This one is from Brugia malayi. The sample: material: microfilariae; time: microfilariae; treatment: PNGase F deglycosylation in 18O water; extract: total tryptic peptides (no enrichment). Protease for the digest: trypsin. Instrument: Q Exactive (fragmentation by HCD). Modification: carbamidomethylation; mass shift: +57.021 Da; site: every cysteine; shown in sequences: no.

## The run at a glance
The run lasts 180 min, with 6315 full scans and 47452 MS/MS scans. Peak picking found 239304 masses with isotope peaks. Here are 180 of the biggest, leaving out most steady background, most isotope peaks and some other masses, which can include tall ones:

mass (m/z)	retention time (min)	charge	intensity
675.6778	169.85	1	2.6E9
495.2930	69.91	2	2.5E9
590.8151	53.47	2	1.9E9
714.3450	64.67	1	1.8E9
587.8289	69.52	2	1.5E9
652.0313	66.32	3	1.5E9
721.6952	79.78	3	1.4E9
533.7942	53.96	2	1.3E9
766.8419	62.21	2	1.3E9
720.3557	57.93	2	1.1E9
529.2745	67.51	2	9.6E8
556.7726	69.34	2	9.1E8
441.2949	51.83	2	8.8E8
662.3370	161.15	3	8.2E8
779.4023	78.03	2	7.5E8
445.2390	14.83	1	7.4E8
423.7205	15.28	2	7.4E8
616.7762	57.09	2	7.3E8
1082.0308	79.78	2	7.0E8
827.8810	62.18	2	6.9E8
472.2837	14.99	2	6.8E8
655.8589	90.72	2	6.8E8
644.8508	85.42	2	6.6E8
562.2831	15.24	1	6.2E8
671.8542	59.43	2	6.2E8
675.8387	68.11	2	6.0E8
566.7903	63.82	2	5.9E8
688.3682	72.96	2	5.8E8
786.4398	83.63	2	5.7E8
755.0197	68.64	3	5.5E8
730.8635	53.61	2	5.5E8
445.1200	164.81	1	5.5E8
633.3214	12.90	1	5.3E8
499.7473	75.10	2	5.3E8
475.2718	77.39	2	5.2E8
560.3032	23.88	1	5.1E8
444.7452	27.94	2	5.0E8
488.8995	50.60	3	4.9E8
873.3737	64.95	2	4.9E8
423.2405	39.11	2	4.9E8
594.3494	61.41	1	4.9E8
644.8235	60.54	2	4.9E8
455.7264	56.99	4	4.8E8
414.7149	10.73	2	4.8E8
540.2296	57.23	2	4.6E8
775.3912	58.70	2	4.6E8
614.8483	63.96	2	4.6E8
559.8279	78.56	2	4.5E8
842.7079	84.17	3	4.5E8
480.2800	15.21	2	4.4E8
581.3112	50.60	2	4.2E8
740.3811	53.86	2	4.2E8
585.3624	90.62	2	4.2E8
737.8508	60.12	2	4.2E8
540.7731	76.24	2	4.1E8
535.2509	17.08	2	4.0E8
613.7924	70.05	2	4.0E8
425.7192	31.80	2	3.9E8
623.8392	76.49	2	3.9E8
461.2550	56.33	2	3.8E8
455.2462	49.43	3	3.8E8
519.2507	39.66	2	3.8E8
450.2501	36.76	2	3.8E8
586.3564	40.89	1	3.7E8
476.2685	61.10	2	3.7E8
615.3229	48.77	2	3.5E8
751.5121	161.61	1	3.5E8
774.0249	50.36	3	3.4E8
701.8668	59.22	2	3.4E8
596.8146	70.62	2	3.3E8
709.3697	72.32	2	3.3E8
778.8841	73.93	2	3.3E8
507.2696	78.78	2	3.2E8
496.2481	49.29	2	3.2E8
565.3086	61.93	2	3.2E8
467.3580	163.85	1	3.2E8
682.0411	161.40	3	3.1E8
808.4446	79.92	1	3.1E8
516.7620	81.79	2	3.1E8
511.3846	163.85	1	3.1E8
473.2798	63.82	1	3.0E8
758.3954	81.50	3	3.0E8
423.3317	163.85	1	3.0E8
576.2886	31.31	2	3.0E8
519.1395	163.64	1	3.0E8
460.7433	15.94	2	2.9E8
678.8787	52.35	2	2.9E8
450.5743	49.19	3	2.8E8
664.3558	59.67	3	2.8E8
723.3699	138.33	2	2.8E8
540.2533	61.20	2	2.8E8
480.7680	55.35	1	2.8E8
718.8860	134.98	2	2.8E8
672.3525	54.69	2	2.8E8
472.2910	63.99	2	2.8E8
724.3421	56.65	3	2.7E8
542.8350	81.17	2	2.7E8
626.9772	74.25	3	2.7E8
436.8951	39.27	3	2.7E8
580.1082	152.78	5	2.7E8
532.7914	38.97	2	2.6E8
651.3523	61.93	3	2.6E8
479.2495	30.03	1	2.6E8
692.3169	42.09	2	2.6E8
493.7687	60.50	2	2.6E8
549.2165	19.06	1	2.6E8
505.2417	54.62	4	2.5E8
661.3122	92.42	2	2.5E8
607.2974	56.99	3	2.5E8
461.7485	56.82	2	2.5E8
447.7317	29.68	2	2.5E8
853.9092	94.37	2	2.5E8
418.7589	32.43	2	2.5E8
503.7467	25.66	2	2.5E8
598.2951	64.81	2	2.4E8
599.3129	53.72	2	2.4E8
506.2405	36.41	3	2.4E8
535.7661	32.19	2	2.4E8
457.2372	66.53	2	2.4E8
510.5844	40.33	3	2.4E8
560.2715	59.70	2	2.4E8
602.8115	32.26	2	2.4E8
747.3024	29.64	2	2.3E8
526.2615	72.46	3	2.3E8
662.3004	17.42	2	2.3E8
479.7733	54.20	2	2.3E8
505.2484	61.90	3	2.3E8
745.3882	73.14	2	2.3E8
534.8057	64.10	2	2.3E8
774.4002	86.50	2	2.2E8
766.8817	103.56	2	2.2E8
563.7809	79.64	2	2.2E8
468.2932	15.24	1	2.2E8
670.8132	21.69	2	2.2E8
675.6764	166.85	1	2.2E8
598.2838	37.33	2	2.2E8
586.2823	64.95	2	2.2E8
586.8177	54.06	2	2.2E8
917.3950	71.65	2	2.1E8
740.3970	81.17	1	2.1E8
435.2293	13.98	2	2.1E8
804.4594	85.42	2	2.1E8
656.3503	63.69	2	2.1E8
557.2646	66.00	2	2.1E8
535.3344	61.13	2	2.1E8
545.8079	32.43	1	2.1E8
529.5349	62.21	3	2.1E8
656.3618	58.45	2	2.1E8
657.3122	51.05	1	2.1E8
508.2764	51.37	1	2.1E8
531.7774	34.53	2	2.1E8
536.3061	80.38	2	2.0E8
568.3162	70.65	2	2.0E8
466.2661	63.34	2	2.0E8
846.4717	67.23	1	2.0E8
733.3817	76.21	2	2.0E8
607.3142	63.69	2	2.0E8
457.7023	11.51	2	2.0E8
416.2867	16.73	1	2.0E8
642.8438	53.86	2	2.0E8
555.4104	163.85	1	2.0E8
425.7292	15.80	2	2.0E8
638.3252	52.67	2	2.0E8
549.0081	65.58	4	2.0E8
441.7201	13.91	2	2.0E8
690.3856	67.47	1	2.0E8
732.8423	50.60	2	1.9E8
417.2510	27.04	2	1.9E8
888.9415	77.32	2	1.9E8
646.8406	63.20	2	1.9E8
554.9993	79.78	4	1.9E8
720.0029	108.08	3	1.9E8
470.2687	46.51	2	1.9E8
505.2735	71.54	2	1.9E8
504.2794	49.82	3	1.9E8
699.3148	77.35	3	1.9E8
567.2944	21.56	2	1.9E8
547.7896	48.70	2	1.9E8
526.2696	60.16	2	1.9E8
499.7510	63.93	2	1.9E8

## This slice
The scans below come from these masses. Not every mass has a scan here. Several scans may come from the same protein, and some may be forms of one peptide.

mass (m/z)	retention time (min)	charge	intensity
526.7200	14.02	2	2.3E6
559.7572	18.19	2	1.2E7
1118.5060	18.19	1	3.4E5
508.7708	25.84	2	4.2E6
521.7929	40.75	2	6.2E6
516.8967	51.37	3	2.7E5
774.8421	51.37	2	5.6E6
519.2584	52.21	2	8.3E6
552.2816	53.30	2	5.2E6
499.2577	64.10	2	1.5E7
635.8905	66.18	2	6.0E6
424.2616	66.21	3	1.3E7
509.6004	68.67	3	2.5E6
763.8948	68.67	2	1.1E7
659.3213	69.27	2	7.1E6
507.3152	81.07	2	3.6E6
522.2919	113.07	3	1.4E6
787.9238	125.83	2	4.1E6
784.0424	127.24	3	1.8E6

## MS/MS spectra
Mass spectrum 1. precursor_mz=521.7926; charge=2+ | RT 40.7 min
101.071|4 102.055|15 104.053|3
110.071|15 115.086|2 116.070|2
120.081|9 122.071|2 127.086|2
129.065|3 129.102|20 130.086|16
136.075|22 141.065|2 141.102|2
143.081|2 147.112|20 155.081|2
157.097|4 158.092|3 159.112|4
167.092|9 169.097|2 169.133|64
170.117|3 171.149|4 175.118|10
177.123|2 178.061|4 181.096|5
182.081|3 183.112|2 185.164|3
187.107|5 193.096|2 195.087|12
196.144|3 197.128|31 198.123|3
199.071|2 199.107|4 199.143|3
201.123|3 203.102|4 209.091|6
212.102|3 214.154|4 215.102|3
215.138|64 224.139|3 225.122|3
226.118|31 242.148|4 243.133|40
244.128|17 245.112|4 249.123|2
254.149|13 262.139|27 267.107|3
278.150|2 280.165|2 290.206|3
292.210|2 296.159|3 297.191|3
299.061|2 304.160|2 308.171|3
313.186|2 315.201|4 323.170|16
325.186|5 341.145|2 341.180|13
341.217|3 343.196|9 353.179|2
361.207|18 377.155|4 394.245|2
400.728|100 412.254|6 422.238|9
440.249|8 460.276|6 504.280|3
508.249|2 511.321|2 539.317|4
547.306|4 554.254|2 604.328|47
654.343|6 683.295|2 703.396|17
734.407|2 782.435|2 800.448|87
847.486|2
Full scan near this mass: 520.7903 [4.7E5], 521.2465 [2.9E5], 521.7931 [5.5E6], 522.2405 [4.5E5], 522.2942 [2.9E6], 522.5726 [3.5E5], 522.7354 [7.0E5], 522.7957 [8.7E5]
First choice: IEPVGSVVDK
Certainty: very high
Peaks accounted for: {"400.728": "y8++", "800.448": "y8", "215.138": "a2", "169.133": "internal PV-CO", "604.328": "y6", "243.133": "b2", "197.128": "internal PV", "262.139": "y2", "147.112": "y1", "129.102": "y1-H2O", "361.207": "y3", "244.128": "y2-H2O", "703.396": "y7", "130.086": "y1-NH3", "102.055": "E immonium", "254.149": "internal PVG", "341.180": "internal PVGS", "343.196": "y3-H2O", "440.249": "internal PVGSV", "460.276": "y4", "187.107": "internal SV", "159.112": "internal SV-CO", "539.317": "internal PVGSVV", "157.097": "internal VG", "547.306": "y5", "245.112": "y2-NH3", "171.149": "internal VV-CO", "199.143": "internal VV", "215.102": "internal VD", "225.122": "b2-H2O", "169.097": "internal SV-H2O", "782.435": "y8-H2O"}

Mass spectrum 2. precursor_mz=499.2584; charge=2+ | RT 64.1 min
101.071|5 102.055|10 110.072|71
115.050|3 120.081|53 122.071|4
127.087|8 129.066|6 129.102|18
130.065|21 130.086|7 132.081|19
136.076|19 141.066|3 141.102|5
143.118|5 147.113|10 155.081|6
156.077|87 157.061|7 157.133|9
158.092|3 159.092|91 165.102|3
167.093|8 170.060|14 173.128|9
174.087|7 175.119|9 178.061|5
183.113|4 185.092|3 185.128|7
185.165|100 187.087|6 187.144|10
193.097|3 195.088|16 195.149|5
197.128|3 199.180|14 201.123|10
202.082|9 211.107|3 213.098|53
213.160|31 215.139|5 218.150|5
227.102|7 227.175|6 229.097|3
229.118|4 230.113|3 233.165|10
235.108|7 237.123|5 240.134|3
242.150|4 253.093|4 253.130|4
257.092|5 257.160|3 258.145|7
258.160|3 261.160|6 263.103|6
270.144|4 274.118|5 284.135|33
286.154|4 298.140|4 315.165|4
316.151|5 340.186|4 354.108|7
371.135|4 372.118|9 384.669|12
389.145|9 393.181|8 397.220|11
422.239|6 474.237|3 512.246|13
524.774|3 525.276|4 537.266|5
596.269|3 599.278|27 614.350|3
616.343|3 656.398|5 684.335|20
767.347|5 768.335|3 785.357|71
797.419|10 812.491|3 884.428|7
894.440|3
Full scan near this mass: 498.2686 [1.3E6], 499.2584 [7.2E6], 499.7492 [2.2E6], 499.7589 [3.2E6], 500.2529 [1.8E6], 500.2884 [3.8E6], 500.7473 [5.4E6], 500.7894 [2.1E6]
First choice: IVWSDIAGH
Certainty: very high
Peaks accounted for: {"185.165": "a2", "159.092": "W immonium", "156.077": "y1", "110.072": "H immonium", "785.357": "y7", "213.098": "y2", "284.135": "y3", "213.160": "b2", "599.278": "y6", "195.088": "y2-H2O", "512.246": "y5", "397.220": "y4", "201.123": "internal DI-CO", "389.145": "internal WSD", "157.133": "internal IA-CO", "393.181": "y7++", "884.428": "y8", "185.128": "internal IA", "129.066": "internal AG", "101.071": "internal AG-CO", "195.149": "b2-H2O", "767.347": "y7-H2O", "316.151": "internal SDI", "274.118": "internal WS", "298.140": "internal SDI-H2O", "286.154": "internal VW", "242.150": "internal IAG", "371.135": "internal WSD-H2O", "229.118": "internal DI", "258.160": "internal VW-CO"}

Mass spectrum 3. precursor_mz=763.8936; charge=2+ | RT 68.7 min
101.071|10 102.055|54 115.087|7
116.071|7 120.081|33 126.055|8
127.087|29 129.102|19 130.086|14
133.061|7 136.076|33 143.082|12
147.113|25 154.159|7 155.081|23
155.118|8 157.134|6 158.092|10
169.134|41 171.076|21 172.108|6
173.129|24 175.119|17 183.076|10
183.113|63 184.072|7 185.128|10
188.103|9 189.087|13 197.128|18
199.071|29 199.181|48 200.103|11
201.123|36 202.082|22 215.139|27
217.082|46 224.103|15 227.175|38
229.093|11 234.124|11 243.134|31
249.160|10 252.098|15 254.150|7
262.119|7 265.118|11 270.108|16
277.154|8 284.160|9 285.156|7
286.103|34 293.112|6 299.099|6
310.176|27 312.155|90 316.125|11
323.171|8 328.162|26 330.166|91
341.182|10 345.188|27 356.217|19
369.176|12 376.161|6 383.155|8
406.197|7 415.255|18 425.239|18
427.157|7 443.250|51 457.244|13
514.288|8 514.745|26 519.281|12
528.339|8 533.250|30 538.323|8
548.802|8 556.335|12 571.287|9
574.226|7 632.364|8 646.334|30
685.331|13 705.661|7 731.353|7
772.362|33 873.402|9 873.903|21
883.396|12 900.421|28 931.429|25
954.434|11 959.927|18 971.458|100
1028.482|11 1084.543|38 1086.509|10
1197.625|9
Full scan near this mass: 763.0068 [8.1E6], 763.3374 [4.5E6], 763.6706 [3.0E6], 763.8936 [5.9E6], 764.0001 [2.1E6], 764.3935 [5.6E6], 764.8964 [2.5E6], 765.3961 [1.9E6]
First choice: LSELIAQSNNFYK
Certainty: very high
Peaks accounted for: {"971.458": "y8", "330.166": "b3", "312.155": "b3-H2O", "183.113": "b2-H2O", "102.055": "E immonium", "443.250": "b4", "199.181": "internal LI-CO", "217.082": "internal SE", "1084.543": "y9", "227.175": "internal LI", "201.123": "b2", "772.362": "y6", "136.076": "Y immonium", "120.081": "F immonium", "243.134": "internal EL", "199.071": "internal SE-H2O", "900.421": "y7", "310.176": "y2", "215.139": "internal EL-CO", "147.113": "y1", "173.129": "a2", "202.082": "internal SN", "356.217": "internal ELI", "129.102": "y1-H2O", "415.255": "a4", "425.239": "b4-H2O", "130.086": "y1-NH3", "457.244": "y3", "189.087": "internal SE-CO", "685.331": "y5", "556.335": "b5", "883.396": "y7-NH3", "316.125": "internal SNN", "954.434": "y8-NH3", "229.093": "internal NN", "234.124": "internal NF-CO", "200.103": "internal AQ", "185.128": "internal IA", "101.071": "Q immonium", "571.287": "y4", "1197.625": "y10", "538.323": "b5-H2O", "528.339": "a5", "184.072": "internal SN-H2O", "262.119": "internal NF", "376.161": "internal NNF", "172.108": "internal AQ-CO", "157.134": "internal IA-CO"}

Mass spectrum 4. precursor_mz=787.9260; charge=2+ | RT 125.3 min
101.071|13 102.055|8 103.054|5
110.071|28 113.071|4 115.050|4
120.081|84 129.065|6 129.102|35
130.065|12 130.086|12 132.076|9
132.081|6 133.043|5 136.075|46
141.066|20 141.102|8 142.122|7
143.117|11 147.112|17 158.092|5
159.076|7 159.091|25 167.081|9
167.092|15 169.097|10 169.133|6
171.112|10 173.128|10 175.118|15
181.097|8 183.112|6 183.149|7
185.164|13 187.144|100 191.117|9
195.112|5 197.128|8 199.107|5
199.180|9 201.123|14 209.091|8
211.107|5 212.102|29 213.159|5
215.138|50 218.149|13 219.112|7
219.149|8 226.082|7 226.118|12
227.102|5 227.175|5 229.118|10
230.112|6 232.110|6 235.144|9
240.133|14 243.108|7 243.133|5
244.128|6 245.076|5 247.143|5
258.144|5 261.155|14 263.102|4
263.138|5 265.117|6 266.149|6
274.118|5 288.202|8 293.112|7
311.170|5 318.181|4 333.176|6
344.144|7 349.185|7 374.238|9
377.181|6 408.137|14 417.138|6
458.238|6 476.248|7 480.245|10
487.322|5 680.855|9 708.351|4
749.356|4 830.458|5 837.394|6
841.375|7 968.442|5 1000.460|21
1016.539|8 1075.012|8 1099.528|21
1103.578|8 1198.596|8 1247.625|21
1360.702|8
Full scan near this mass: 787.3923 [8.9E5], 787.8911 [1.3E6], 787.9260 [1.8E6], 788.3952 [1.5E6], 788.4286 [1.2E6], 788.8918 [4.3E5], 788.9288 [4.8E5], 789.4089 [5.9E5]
First choice: TLIGSSWDDLLLNK
Certainty: very high
Peaks accounted for: {"187.144": "a2", "215.138": "b2", "129.102": "y1-H2O", "159.091": "W immonium", "1247.625": "y11", "147.112": "y1", "240.133": "internal IGS-H2O", "261.155": "y2", "130.086": "y1-NH3", "374.238": "y3", "680.855": "y12++", "1360.702": "y12", "197.128": "b2-H2O", "1016.539": "y8", "1103.578": "y9", "344.144": "internal DDL", "244.128": "y2-NH3", "417.138": "internal WDD", "830.458": "y7", "258.144": "internal IGS", "487.322": "y4"}
Further peaks fit a co-eluting peptide: GTAFVVYEDIFDAK [z=2] - b2 159.076, y2 218.149, b3 230.112, y3 333.176, b4 377.181, b5 476.248, y4 480.245, y6 708.351, y7 837.394, y8 1000.460, y9 1099.528, y10 1198.596

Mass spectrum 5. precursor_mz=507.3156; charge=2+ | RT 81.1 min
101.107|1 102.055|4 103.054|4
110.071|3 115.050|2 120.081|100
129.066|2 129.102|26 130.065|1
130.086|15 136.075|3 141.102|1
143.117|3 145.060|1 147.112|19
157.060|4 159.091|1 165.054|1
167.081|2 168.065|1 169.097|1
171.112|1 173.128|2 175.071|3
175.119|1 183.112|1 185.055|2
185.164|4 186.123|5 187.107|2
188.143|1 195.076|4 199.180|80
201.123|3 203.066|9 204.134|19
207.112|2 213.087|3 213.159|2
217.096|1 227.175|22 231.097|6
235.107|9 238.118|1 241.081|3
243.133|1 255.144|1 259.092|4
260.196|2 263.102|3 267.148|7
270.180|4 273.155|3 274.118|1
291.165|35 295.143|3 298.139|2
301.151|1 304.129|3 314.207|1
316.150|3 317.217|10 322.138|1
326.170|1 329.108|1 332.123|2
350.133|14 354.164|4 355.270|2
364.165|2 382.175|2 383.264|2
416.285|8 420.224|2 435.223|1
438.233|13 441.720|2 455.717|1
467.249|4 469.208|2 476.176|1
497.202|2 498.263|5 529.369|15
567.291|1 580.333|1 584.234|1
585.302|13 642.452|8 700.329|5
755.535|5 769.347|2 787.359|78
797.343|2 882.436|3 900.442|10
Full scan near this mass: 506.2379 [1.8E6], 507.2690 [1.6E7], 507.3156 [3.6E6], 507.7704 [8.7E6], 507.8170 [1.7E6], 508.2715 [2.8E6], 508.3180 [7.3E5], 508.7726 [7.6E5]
First choice: EELLLVGLK
Certainty: very high
Peaks accounted for: {"129.102": "y1-H2O", "147.112": "y1", "130.086": "y1-NH3", "529.369": "y5", "317.217": "y3", "642.452": "y6", "416.285": "y4", "231.097": "a2", "755.535": "y7", "467.249": "b4-H2O", "102.055": "a1", "354.164": "b3-H2O", "259.092": "b2", "241.081": "b2-H2O", "260.196": "y2", "101.107": "K immonium", "580.333": "b5-H2O"}
Further peaks fit a co-eluting peptide: LLSDFFSGK [z=2] - y2 204.134, b2 227.175, y3 291.165, b3 314.207, y4 438.233, y5 585.302, y6 700.329, y7 787.359, y8 900.442

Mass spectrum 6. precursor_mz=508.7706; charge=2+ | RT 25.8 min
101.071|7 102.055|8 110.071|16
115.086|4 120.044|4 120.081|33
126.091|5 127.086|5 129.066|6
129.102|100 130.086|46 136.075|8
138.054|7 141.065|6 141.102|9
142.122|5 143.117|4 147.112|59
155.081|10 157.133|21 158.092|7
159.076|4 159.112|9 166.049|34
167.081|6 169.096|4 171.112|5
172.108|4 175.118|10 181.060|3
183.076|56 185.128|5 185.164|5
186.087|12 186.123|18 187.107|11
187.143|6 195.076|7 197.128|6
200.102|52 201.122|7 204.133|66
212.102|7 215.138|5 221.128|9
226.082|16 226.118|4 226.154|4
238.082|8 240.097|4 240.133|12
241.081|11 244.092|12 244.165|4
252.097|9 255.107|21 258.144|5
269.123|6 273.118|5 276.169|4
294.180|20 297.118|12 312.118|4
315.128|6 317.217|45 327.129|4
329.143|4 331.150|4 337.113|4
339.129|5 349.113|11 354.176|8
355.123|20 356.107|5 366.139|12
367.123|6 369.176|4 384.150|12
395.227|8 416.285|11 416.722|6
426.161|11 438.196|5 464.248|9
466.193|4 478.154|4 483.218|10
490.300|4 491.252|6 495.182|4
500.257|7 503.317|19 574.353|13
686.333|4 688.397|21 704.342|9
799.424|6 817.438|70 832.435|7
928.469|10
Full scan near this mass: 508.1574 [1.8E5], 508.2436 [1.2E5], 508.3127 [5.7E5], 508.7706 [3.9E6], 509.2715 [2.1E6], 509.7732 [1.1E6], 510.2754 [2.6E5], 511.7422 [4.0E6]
First choice: AQENASVLGK
Certainty: very high
Peaks accounted for: {"129.102": "y1-H2O", "817.438": "y8", "204.133": "y2", "147.112": "y1", "183.076": "b2-NH3", "200.102": "b2", "130.086": "y1-NH3", "317.217": "y3", "255.107": "internal NAS-H2O", "688.397": "y7", "503.317": "y5", "186.123": "y2-H2O", "226.082": "internal EN-H2O", "574.353": "y6", "186.087": "internal NA", "244.092": "internal EN", "297.118": "internal ENA-H2O", "240.133": "internal ASV-H2O", "187.107": "y2-NH3", "426.161": "b4-NH3", "416.285": "y4", "928.469": "y9-NH3", "464.248": "y9-H2O++", "102.055": "E immonium", "158.092": "internal NA-CO", "101.071": "Q immonium", "500.257": "precursor-NH3++", "799.424": "y8-H2O", "141.065": "internal AS-H2O", "315.128": "internal ENA", "258.144": "internal ASV", "171.112": "internal LG", "273.118": "internal NAS", "329.143": "b3", "159.076": "internal AS", "312.118": "b3-NH3", "143.117": "internal LG-CO", "172.108": "a2"}

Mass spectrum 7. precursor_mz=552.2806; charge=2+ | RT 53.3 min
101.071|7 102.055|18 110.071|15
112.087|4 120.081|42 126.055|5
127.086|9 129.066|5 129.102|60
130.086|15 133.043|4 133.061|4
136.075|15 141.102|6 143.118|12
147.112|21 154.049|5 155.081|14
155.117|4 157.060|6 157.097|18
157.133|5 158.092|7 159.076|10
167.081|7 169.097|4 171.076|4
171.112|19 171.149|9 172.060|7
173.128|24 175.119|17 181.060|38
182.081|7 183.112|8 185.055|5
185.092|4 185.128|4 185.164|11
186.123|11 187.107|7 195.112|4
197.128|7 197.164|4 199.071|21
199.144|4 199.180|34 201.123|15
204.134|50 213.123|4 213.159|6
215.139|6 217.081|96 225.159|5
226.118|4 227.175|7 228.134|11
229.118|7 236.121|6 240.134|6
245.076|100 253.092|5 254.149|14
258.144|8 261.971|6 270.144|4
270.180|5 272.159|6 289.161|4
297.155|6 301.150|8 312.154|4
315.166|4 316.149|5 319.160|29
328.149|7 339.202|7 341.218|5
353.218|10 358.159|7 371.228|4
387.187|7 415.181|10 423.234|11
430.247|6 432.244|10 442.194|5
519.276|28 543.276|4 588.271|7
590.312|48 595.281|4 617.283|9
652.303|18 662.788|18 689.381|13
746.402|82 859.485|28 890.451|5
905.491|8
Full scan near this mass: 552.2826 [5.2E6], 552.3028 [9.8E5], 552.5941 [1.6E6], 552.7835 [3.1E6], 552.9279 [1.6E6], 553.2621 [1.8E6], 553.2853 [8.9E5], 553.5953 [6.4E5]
First choice: DEIGVASLDGK
Certainty: very high
Peaks accounted for: {"245.076": "b2", "217.081": "a2", "746.402": "y8", "129.102": "y1-H2O", "204.134": "y2", "590.312": "y6", "319.160": "y3", "519.276": "y5", "859.485": "y9", "173.128": "internal SL-CO", "147.112": "y1", "171.112": "internal IG", "102.055": "E immonium", "157.097": "internal GV", "201.123": "internal SL", "130.086": "y1-NH3", "254.149": "internal ASL-H2O", "689.381": "y7", "143.118": "internal IG-CO", "228.134": "internal GVA", "186.123": "y2-H2O", "415.181": "b4", "432.244": "y4", "159.076": "internal AS", "301.150": "y3-H2O", "183.112": "internal SL-H2O", "258.144": "internal VAS", "387.187": "a4", "358.159": "b3", "187.107": "y2-NH3", "229.118": "internal LD", "430.247": "y9++", "240.134": "internal VAS-H2O", "272.159": "internal ASL", "341.218": "internal IGVA", "270.180": "internal IGV", "316.149": "internal SLD", "315.166": "internal GVAS", "543.276": "precursor-H2O++", "371.228": "internal VASL"}

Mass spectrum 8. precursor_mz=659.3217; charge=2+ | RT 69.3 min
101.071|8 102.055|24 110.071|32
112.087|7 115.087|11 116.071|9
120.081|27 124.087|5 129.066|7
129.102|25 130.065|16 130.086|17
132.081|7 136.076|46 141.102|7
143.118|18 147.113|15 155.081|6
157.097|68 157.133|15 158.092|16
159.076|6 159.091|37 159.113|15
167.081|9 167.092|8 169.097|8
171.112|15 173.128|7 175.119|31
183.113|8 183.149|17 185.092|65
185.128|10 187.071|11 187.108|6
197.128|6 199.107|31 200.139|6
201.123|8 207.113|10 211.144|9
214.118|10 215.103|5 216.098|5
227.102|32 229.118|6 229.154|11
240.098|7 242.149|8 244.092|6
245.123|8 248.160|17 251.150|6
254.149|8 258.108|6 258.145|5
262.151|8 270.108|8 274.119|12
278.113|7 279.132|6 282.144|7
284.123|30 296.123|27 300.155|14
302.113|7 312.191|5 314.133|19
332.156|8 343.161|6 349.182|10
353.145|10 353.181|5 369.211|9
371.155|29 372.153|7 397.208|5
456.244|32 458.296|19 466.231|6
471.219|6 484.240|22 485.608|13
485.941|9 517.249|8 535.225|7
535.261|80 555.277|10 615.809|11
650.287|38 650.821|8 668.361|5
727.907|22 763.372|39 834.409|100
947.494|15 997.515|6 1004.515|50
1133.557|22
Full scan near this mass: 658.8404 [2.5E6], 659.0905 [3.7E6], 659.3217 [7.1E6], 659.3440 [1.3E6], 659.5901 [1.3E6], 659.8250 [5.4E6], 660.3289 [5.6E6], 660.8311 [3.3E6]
First choice: SPEGIAIDWSSR
Certainty: high
Peaks accounted for: {"834.409": "y7", "535.261": "y4", "157.097": "a2", "185.092": "b2", "1004.515": "y9", "763.372": "y6", "650.287": "y5", "159.091": "W immonium", "227.102": "internal PE", "456.244": "a5", "175.119": "y1", "199.107": "internal PE-CO", "284.123": "internal PEG", "371.155": "b4", "296.123": "b3-H2O", "102.055": "E immonium", "1133.557": "y10", "484.240": "b5", "314.133": "b3", "143.118": "internal GI-CO", "158.092": "y1-NH3", "171.112": "internal GI", "157.133": "internal IA-CO", "947.494": "y8", "300.155": "internal EGI", "274.119": "internal WS", "615.809": "y11++", "187.071": "internal EG", "349.182": "y3", "555.277": "b6", "353.145": "b4-H2O", "185.128": "internal IA", "167.081": "b2-H2O", "517.249": "y4-H2O", "242.149": "internal GIA", "245.123": "y2-NH3", "201.123": "internal ID-CO", "262.151": "y2", "332.156": "y3-NH3", "282.144": "internal EGI-H2O", "302.113": "internal DW", "112.087": "R-NH3 immonium", "229.118": "internal ID", "466.231": "b5-H2O", "343.161": "a4", "159.076": "internal EG-CO", "397.208": "internal PEGI", "668.361": "b7"}

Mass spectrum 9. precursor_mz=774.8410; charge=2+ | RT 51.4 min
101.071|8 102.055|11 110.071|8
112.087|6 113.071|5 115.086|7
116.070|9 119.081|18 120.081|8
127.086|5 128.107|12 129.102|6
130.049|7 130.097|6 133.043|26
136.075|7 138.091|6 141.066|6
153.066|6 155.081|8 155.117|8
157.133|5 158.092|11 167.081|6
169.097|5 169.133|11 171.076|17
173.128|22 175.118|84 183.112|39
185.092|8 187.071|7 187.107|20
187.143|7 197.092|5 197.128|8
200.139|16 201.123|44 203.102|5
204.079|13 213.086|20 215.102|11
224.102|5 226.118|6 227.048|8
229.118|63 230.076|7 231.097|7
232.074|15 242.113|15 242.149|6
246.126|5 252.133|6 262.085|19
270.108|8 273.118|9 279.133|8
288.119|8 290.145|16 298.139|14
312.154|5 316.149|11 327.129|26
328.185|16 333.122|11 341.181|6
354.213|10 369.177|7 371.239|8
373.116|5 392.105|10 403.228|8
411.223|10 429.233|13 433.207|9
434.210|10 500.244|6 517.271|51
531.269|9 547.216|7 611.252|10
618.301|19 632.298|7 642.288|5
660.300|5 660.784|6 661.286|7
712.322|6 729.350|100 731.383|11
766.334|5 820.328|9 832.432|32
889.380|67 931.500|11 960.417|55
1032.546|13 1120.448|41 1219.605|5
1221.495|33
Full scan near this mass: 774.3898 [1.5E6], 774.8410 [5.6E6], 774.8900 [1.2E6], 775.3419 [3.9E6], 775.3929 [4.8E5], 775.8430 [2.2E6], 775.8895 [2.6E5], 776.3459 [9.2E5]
First choice: IDVTCACPDNIDR
Certainty: very high
Peaks accounted for: {"729.350": "y6", "175.118": "y1", "889.380": "y7", "229.118": "b2", "960.417": "y8", "517.271": "y4", "201.123": "a2", "1120.448": "y9", "1221.495": "y10", "133.043": "C(cam) immonium", "327.129": "internal PDN", "187.107": "internal DV-CO", "213.086": "internal PD", "262.085": "internal TC", "328.185": "b3", "290.145": "y2", "232.074": "internal CA", "298.139": "internal DVT-H2O", "429.233": "b4", "204.079": "internal CA-CO", "215.102": "internal DV", "158.092": "y1-NH3", "333.122": "internal TCA", "316.149": "internal DVT", "392.105": "internal CAC", "611.252": "y10++", "411.223": "b4-H2O", "273.118": "y2-NH3", "820.328": "b7", "403.228": "y3", "185.092": "internal PD-CO", "661.286": "y11++ isotope", "632.298": "y5", "230.076": "internal DN", "112.087": "R-NH3 immonium", "712.322": "y6-NH3", "500.244": "y4-NH3", "660.784": "y11++", "660.300": "b6", "766.334": "precursor-NH3++", "642.288": "b6-H2O", "373.116": "internal CPD"}

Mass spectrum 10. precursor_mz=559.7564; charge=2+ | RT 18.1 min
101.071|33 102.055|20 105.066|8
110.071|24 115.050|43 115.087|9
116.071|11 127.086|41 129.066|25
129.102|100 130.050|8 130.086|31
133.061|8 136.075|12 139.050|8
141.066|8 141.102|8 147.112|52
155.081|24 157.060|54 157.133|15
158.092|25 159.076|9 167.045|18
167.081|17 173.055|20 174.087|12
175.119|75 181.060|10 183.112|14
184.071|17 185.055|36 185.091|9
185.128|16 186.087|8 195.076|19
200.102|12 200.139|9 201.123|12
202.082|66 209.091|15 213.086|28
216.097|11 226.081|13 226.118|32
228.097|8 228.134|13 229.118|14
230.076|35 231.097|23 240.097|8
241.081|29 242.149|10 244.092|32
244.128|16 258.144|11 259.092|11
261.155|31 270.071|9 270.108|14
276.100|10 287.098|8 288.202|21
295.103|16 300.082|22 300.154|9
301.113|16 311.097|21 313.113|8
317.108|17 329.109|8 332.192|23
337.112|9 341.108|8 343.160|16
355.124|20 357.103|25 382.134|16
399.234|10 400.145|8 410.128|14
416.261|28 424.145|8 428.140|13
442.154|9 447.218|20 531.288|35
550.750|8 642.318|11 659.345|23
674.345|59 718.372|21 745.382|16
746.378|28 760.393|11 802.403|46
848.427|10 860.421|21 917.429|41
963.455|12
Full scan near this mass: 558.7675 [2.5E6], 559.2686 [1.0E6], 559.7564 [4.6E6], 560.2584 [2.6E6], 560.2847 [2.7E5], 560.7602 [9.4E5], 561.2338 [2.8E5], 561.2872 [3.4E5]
First choice: SNDGALNDANK
Certainty: very high
Peaks accounted for: {"129.102": "y1-H2O", "202.082": "b2", "674.345": "y6", "147.112": "y1", "802.403": "y8", "917.429": "y9", "185.055": "b2-NH3", "244.092": "internal DGA", "261.155": "y2", "130.086": "y1-NH3", "357.103": "b4-NH3", "332.192": "y3", "300.082": "b3-NH3", "447.218": "y4", "317.108": "b3", "184.071": "b2-H2O", "343.160": "internal LND", "745.382": "y7", "244.128": "y2-NH3", "301.113": "internal NDA", "428.140": "b5-NH3", "174.087": "a2", "242.149": "internal GAL", "550.750": "precursor-H2O++", "287.098": "internal NDG"}

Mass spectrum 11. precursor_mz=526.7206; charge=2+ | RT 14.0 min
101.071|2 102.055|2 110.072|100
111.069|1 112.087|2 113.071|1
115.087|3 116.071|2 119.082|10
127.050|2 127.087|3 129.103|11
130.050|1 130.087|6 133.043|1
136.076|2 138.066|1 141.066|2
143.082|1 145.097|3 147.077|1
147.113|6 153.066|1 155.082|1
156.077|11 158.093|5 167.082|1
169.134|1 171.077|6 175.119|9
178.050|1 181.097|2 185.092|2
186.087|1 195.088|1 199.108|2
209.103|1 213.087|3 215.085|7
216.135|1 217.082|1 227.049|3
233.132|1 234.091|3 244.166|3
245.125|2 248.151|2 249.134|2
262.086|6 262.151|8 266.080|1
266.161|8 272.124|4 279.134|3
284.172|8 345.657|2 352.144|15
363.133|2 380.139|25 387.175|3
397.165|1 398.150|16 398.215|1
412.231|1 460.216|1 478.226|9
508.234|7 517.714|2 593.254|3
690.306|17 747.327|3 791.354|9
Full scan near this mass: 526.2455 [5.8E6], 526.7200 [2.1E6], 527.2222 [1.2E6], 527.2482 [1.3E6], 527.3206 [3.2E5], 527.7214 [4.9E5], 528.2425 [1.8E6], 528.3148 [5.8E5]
First choice: TCTPDSESR
Certainty: very high
Peaks accounted for: {"690.306": "y6", "791.354": "y7", "478.226": "y4", "175.119": "y1", "262.151": "y2", "262.086": "b2", "158.093": "y1-NH3", "387.175": "y7-H2O++", "593.254": "y5", "234.091": "a2", "112.087": "R-NH3 immonium", "345.657": "y6++", "245.125": "y2-NH3", "517.714": "precursor-H2O++", "363.133": "b3", "102.055": "E immonium", "460.216": "y4-H2O", "133.043": "C(cam) immonium"}

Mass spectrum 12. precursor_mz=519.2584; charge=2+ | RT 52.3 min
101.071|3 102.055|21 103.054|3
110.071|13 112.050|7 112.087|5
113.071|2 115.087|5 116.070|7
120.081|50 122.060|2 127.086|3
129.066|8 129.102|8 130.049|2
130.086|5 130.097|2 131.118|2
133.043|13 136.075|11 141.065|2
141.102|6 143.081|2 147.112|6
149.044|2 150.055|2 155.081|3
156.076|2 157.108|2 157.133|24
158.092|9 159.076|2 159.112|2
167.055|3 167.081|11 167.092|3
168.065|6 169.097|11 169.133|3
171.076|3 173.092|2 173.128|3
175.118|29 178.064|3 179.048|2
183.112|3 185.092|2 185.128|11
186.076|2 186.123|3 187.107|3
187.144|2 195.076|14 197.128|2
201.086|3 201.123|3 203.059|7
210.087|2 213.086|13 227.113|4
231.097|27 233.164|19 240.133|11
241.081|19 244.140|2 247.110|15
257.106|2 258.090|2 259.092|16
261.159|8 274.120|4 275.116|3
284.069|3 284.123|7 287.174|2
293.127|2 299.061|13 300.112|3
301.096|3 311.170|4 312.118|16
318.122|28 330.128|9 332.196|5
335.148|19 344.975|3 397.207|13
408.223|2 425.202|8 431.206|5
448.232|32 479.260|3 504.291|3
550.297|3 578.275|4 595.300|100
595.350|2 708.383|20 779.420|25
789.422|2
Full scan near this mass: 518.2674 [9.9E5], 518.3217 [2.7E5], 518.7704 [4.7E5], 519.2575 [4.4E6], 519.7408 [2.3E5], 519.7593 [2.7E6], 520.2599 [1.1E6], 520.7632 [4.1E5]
First choice: EEAIFICR
Certainty: very high
Peaks accounted for: {"595.300": "y4", "120.081": "F immonium", "448.232": "y3", "175.118": "y1", "318.122": "y2-NH3", "231.097": "a2", "779.420": "y6", "157.133": "internal AI-CO", "102.055": "a1", "708.383": "y5", "241.081": "b2-H2O", "335.148": "y2", "233.164": "internal IF-CO", "259.092": "b2", "312.118": "b3-H2O", "133.043": "C(cam) immonium", "185.128": "internal AI", "158.092": "y1-NH3", "330.128": "b3", "261.159": "internal IF", "425.202": "b4-H2O", "431.206": "y3-NH3", "332.196": "internal AIF", "112.087": "R-NH3 immonium", "274.120": "internal IC", "578.275": "y4-NH3", "201.086": "internal EA", "173.092": "internal EA-CO", "157.108": "y1-H2O"}

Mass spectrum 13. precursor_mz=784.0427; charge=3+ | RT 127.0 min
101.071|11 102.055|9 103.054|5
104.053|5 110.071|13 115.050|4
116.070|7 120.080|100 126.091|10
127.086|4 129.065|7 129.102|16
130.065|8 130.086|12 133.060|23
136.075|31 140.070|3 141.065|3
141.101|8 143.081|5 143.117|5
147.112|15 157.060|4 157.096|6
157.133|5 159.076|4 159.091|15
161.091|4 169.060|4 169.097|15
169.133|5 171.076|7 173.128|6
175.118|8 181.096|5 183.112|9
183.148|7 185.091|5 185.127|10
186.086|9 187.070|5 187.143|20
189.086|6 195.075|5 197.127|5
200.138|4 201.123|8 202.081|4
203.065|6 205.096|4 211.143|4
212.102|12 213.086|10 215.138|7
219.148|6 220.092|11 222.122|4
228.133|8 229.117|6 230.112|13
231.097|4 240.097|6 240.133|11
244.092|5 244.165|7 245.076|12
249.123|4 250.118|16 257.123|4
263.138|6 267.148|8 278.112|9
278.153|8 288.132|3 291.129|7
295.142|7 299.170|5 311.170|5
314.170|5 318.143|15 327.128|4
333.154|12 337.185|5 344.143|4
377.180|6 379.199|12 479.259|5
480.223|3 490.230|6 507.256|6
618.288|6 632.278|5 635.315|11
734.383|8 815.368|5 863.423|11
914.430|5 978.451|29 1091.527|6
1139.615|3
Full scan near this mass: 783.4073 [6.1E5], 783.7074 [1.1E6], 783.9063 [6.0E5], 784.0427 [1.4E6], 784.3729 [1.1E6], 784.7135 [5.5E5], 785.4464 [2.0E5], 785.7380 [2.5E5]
First choice: STFFGQFVGGETIDEVQQTMK at M+1
Certainty: very high
Peaks accounted for: {"120.080": "F immonium", "978.451": "y8", "129.102": "y1-H2O", "147.112": "y1", "318.143": "b3-H2O", "379.199": "y3", "130.086": "y1-NH3", "333.154": "internal FGQ", "101.071": "Q immonium", "635.315": "y5", "863.423": "y7", "102.055": "E immonium", "734.383": "y6", "278.153": "y2", "171.076": "b2-H2O", "507.256": "y4", "618.288": "y5-NH3", "1091.527": "y9", "189.086": "b2", "490.230": "y4-NH3", "244.092": "internal GGE", "914.430": "b8", "815.368": "b7", "104.053": "M immonium", "181.096": "y3-H2O++", "344.143": "internal DEV", "161.091": "a2", "480.223": "internal FFGQ"}

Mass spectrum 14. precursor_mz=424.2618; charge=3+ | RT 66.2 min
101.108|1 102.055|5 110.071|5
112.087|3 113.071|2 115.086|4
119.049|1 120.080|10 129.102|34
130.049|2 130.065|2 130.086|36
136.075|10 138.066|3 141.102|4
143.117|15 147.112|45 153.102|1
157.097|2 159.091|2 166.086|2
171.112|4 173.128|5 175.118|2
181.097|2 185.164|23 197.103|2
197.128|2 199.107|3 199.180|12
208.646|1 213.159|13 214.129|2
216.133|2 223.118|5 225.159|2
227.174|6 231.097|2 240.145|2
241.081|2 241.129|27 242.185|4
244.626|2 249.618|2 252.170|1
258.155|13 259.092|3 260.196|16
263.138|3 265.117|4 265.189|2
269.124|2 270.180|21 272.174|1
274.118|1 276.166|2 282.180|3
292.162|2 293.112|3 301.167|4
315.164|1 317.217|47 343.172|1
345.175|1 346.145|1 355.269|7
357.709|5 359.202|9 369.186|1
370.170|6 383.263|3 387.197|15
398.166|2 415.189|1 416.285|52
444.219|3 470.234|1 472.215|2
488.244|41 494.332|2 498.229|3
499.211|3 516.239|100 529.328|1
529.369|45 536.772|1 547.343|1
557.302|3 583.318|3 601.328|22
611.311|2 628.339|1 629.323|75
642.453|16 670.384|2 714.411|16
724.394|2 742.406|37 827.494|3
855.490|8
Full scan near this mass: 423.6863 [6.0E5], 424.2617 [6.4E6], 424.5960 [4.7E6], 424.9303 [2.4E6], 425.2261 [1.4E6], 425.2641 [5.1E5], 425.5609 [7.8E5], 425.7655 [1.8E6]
Against scan 5, the neutral mass is about 257.15 Da heavier. The peaks in common include scan 5's y1, y2, y3, y4, y5 and y6. Moved by the same mass: that scan's b2 to 516.239 (b4 here).
First choice: TREELLLVGLK
Certainty: very high
Peaks accounted for: {"516.239": "b4", "629.323": "b5", "416.285": "y4", "317.217": "y3", "147.112": "y1", "529.369": "y5", "488.244": "a4", "742.406": "b6", "130.086": "y1-NH3", "129.102": "y1-H2O", "241.129": "b2-NH3", "185.164": "internal LV-CO", "601.328": "a5", "270.180": "internal LVG", "714.411": "a6", "642.453": "y6", "260.196": "y2", "387.197": "b3", "143.117": "internal GL-CO", "258.155": "b2", "213.159": "internal LV", "199.180": "internal LL-CO", "359.202": "a3", "855.490": "b7", "370.170": "b3-NH3", "227.174": "internal LL", "102.055": "E immonium", "171.112": "internal GL", "242.185": "y2-H2O", "499.211": "b4-NH3", "498.229": "b4-H2O", "827.494": "a7", "112.087": "R-NH3 immonium", "259.092": "internal EE", "383.263": "internal LLVG", "241.081": "internal EE-H2O", "611.311": "b5-H2O", "231.097": "internal EE-CO", "157.097": "internal VG", "724.394": "b6-H2O", "240.145": "b2-H2O", "265.189": "y5++", "249.618": "b4-H2O++", "101.108": "K immonium", "415.189": "internal REE", "315.164": "b5++", "369.186": "b3-H2O", "208.646": "y4++"}

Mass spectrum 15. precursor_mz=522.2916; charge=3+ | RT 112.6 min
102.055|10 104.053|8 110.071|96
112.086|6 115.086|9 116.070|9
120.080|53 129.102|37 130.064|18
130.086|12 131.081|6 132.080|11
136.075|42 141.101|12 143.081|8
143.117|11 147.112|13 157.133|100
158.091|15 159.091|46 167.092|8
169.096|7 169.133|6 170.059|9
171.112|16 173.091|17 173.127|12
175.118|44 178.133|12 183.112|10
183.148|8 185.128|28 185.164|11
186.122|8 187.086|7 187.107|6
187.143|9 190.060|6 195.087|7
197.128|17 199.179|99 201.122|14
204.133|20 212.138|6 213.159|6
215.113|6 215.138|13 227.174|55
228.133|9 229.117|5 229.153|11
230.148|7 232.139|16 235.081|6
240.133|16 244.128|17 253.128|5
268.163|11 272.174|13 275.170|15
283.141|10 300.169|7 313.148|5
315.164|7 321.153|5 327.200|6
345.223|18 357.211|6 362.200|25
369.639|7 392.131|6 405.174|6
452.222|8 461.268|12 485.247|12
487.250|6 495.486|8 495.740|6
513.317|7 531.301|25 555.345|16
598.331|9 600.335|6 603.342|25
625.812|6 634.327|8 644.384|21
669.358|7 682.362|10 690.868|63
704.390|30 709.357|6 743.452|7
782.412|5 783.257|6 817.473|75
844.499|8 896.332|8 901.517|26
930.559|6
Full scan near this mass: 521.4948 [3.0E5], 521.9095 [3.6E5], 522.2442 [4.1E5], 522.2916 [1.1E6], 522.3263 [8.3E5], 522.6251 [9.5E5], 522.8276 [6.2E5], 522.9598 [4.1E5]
First choice: INAIAIFFAQNSAGK
Certainty: low
Peaks accounted for: {"120.080": "F immonium", "129.102": "y1-H2O", "362.200": "y4", "204.133": "y2", "173.091": "y4-NH3++", "275.170": "y3", "147.112": "y1", "130.086": "y1-NH3", "485.247": "y9++", "228.133": "b2", "186.122": "y2-H2O", "669.358": "y13++", "187.107": "y2-NH3"}

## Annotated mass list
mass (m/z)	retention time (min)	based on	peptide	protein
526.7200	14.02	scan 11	TCTPDSESR	bma-nid-1
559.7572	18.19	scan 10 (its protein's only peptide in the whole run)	SNDGALNDANK	BMA-HEH-1 (A0A8L7SKE0) (rests on one peptide)
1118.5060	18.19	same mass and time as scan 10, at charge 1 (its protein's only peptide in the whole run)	SNDGALNDANK	BMA-HEH-1 (A0A8L7SKE0) (rests on one peptide)
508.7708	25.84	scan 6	AQENASVLGK	Proline dehydrogenase (A0A0H5SCE5)
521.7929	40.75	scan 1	IEPVGSVVDK	Proline dehydrogenase (A0A0H5SCE5)
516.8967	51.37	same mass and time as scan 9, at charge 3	IDVTCACPDNIDR	bma-nid-1
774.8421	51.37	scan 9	IDVTCACPDNIDR	bma-nid-1
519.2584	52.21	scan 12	EEAIFICR	bma-nid-1
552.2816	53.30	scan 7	DEIGVASLDGK	bma-nid-1
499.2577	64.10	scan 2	IVWSDIAGH	bma-nid-1
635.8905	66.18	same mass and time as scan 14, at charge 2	TREELLLVGLK	Proline dehydrogenase (A0A0H5SCE5)
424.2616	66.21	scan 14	TREELLLVGLK	Proline dehydrogenase (A0A0H5SCE5)
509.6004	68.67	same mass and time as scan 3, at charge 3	LSELIAQSNNFYK	Proline dehydrogenase (A0A0H5SCE5)
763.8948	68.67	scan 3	LSELIAQSNNFYK	Proline dehydrogenase (A0A0H5SCE5)
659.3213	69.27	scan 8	SPEGIAIDWSSR	bma-nid-1
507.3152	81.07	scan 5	EELLLVGLK	Proline dehydrogenase (A0A0H5SCE5)
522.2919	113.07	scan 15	INAIAIFFAQNSAGK (only a guess)	bma-nid-1, if the peptide is right
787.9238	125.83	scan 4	TLIGSSWDDLLLNK	Proline dehydrogenase (A0A0H5SCE5)
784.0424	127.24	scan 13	STFFGQFVGGETIDEVQQTMK at M+1	Proline dehydrogenase (A0A0H5SCE5)

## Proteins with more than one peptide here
- Scans 1, 3, 4, 5, 6, 13 and 14: 7 peptides of Proline dehydrogenase (Bm1845, A0A0H5SCE5). These scans cover residues 89-99, 113-133, 172-181, 258-284 and 576-585 of its 609 residues.
- Scans 2, 7, 8, 9, 11 and 12: 6 peptides of BMA-NID-1, isoform d (bma-nid-1, A0A0J9XW05). These scans cover residues 1307-1323, 1361-1369, 1391-1402, 1412-1422 and 1599-1611 of its 1612 residues. Scan 15 may belong here too.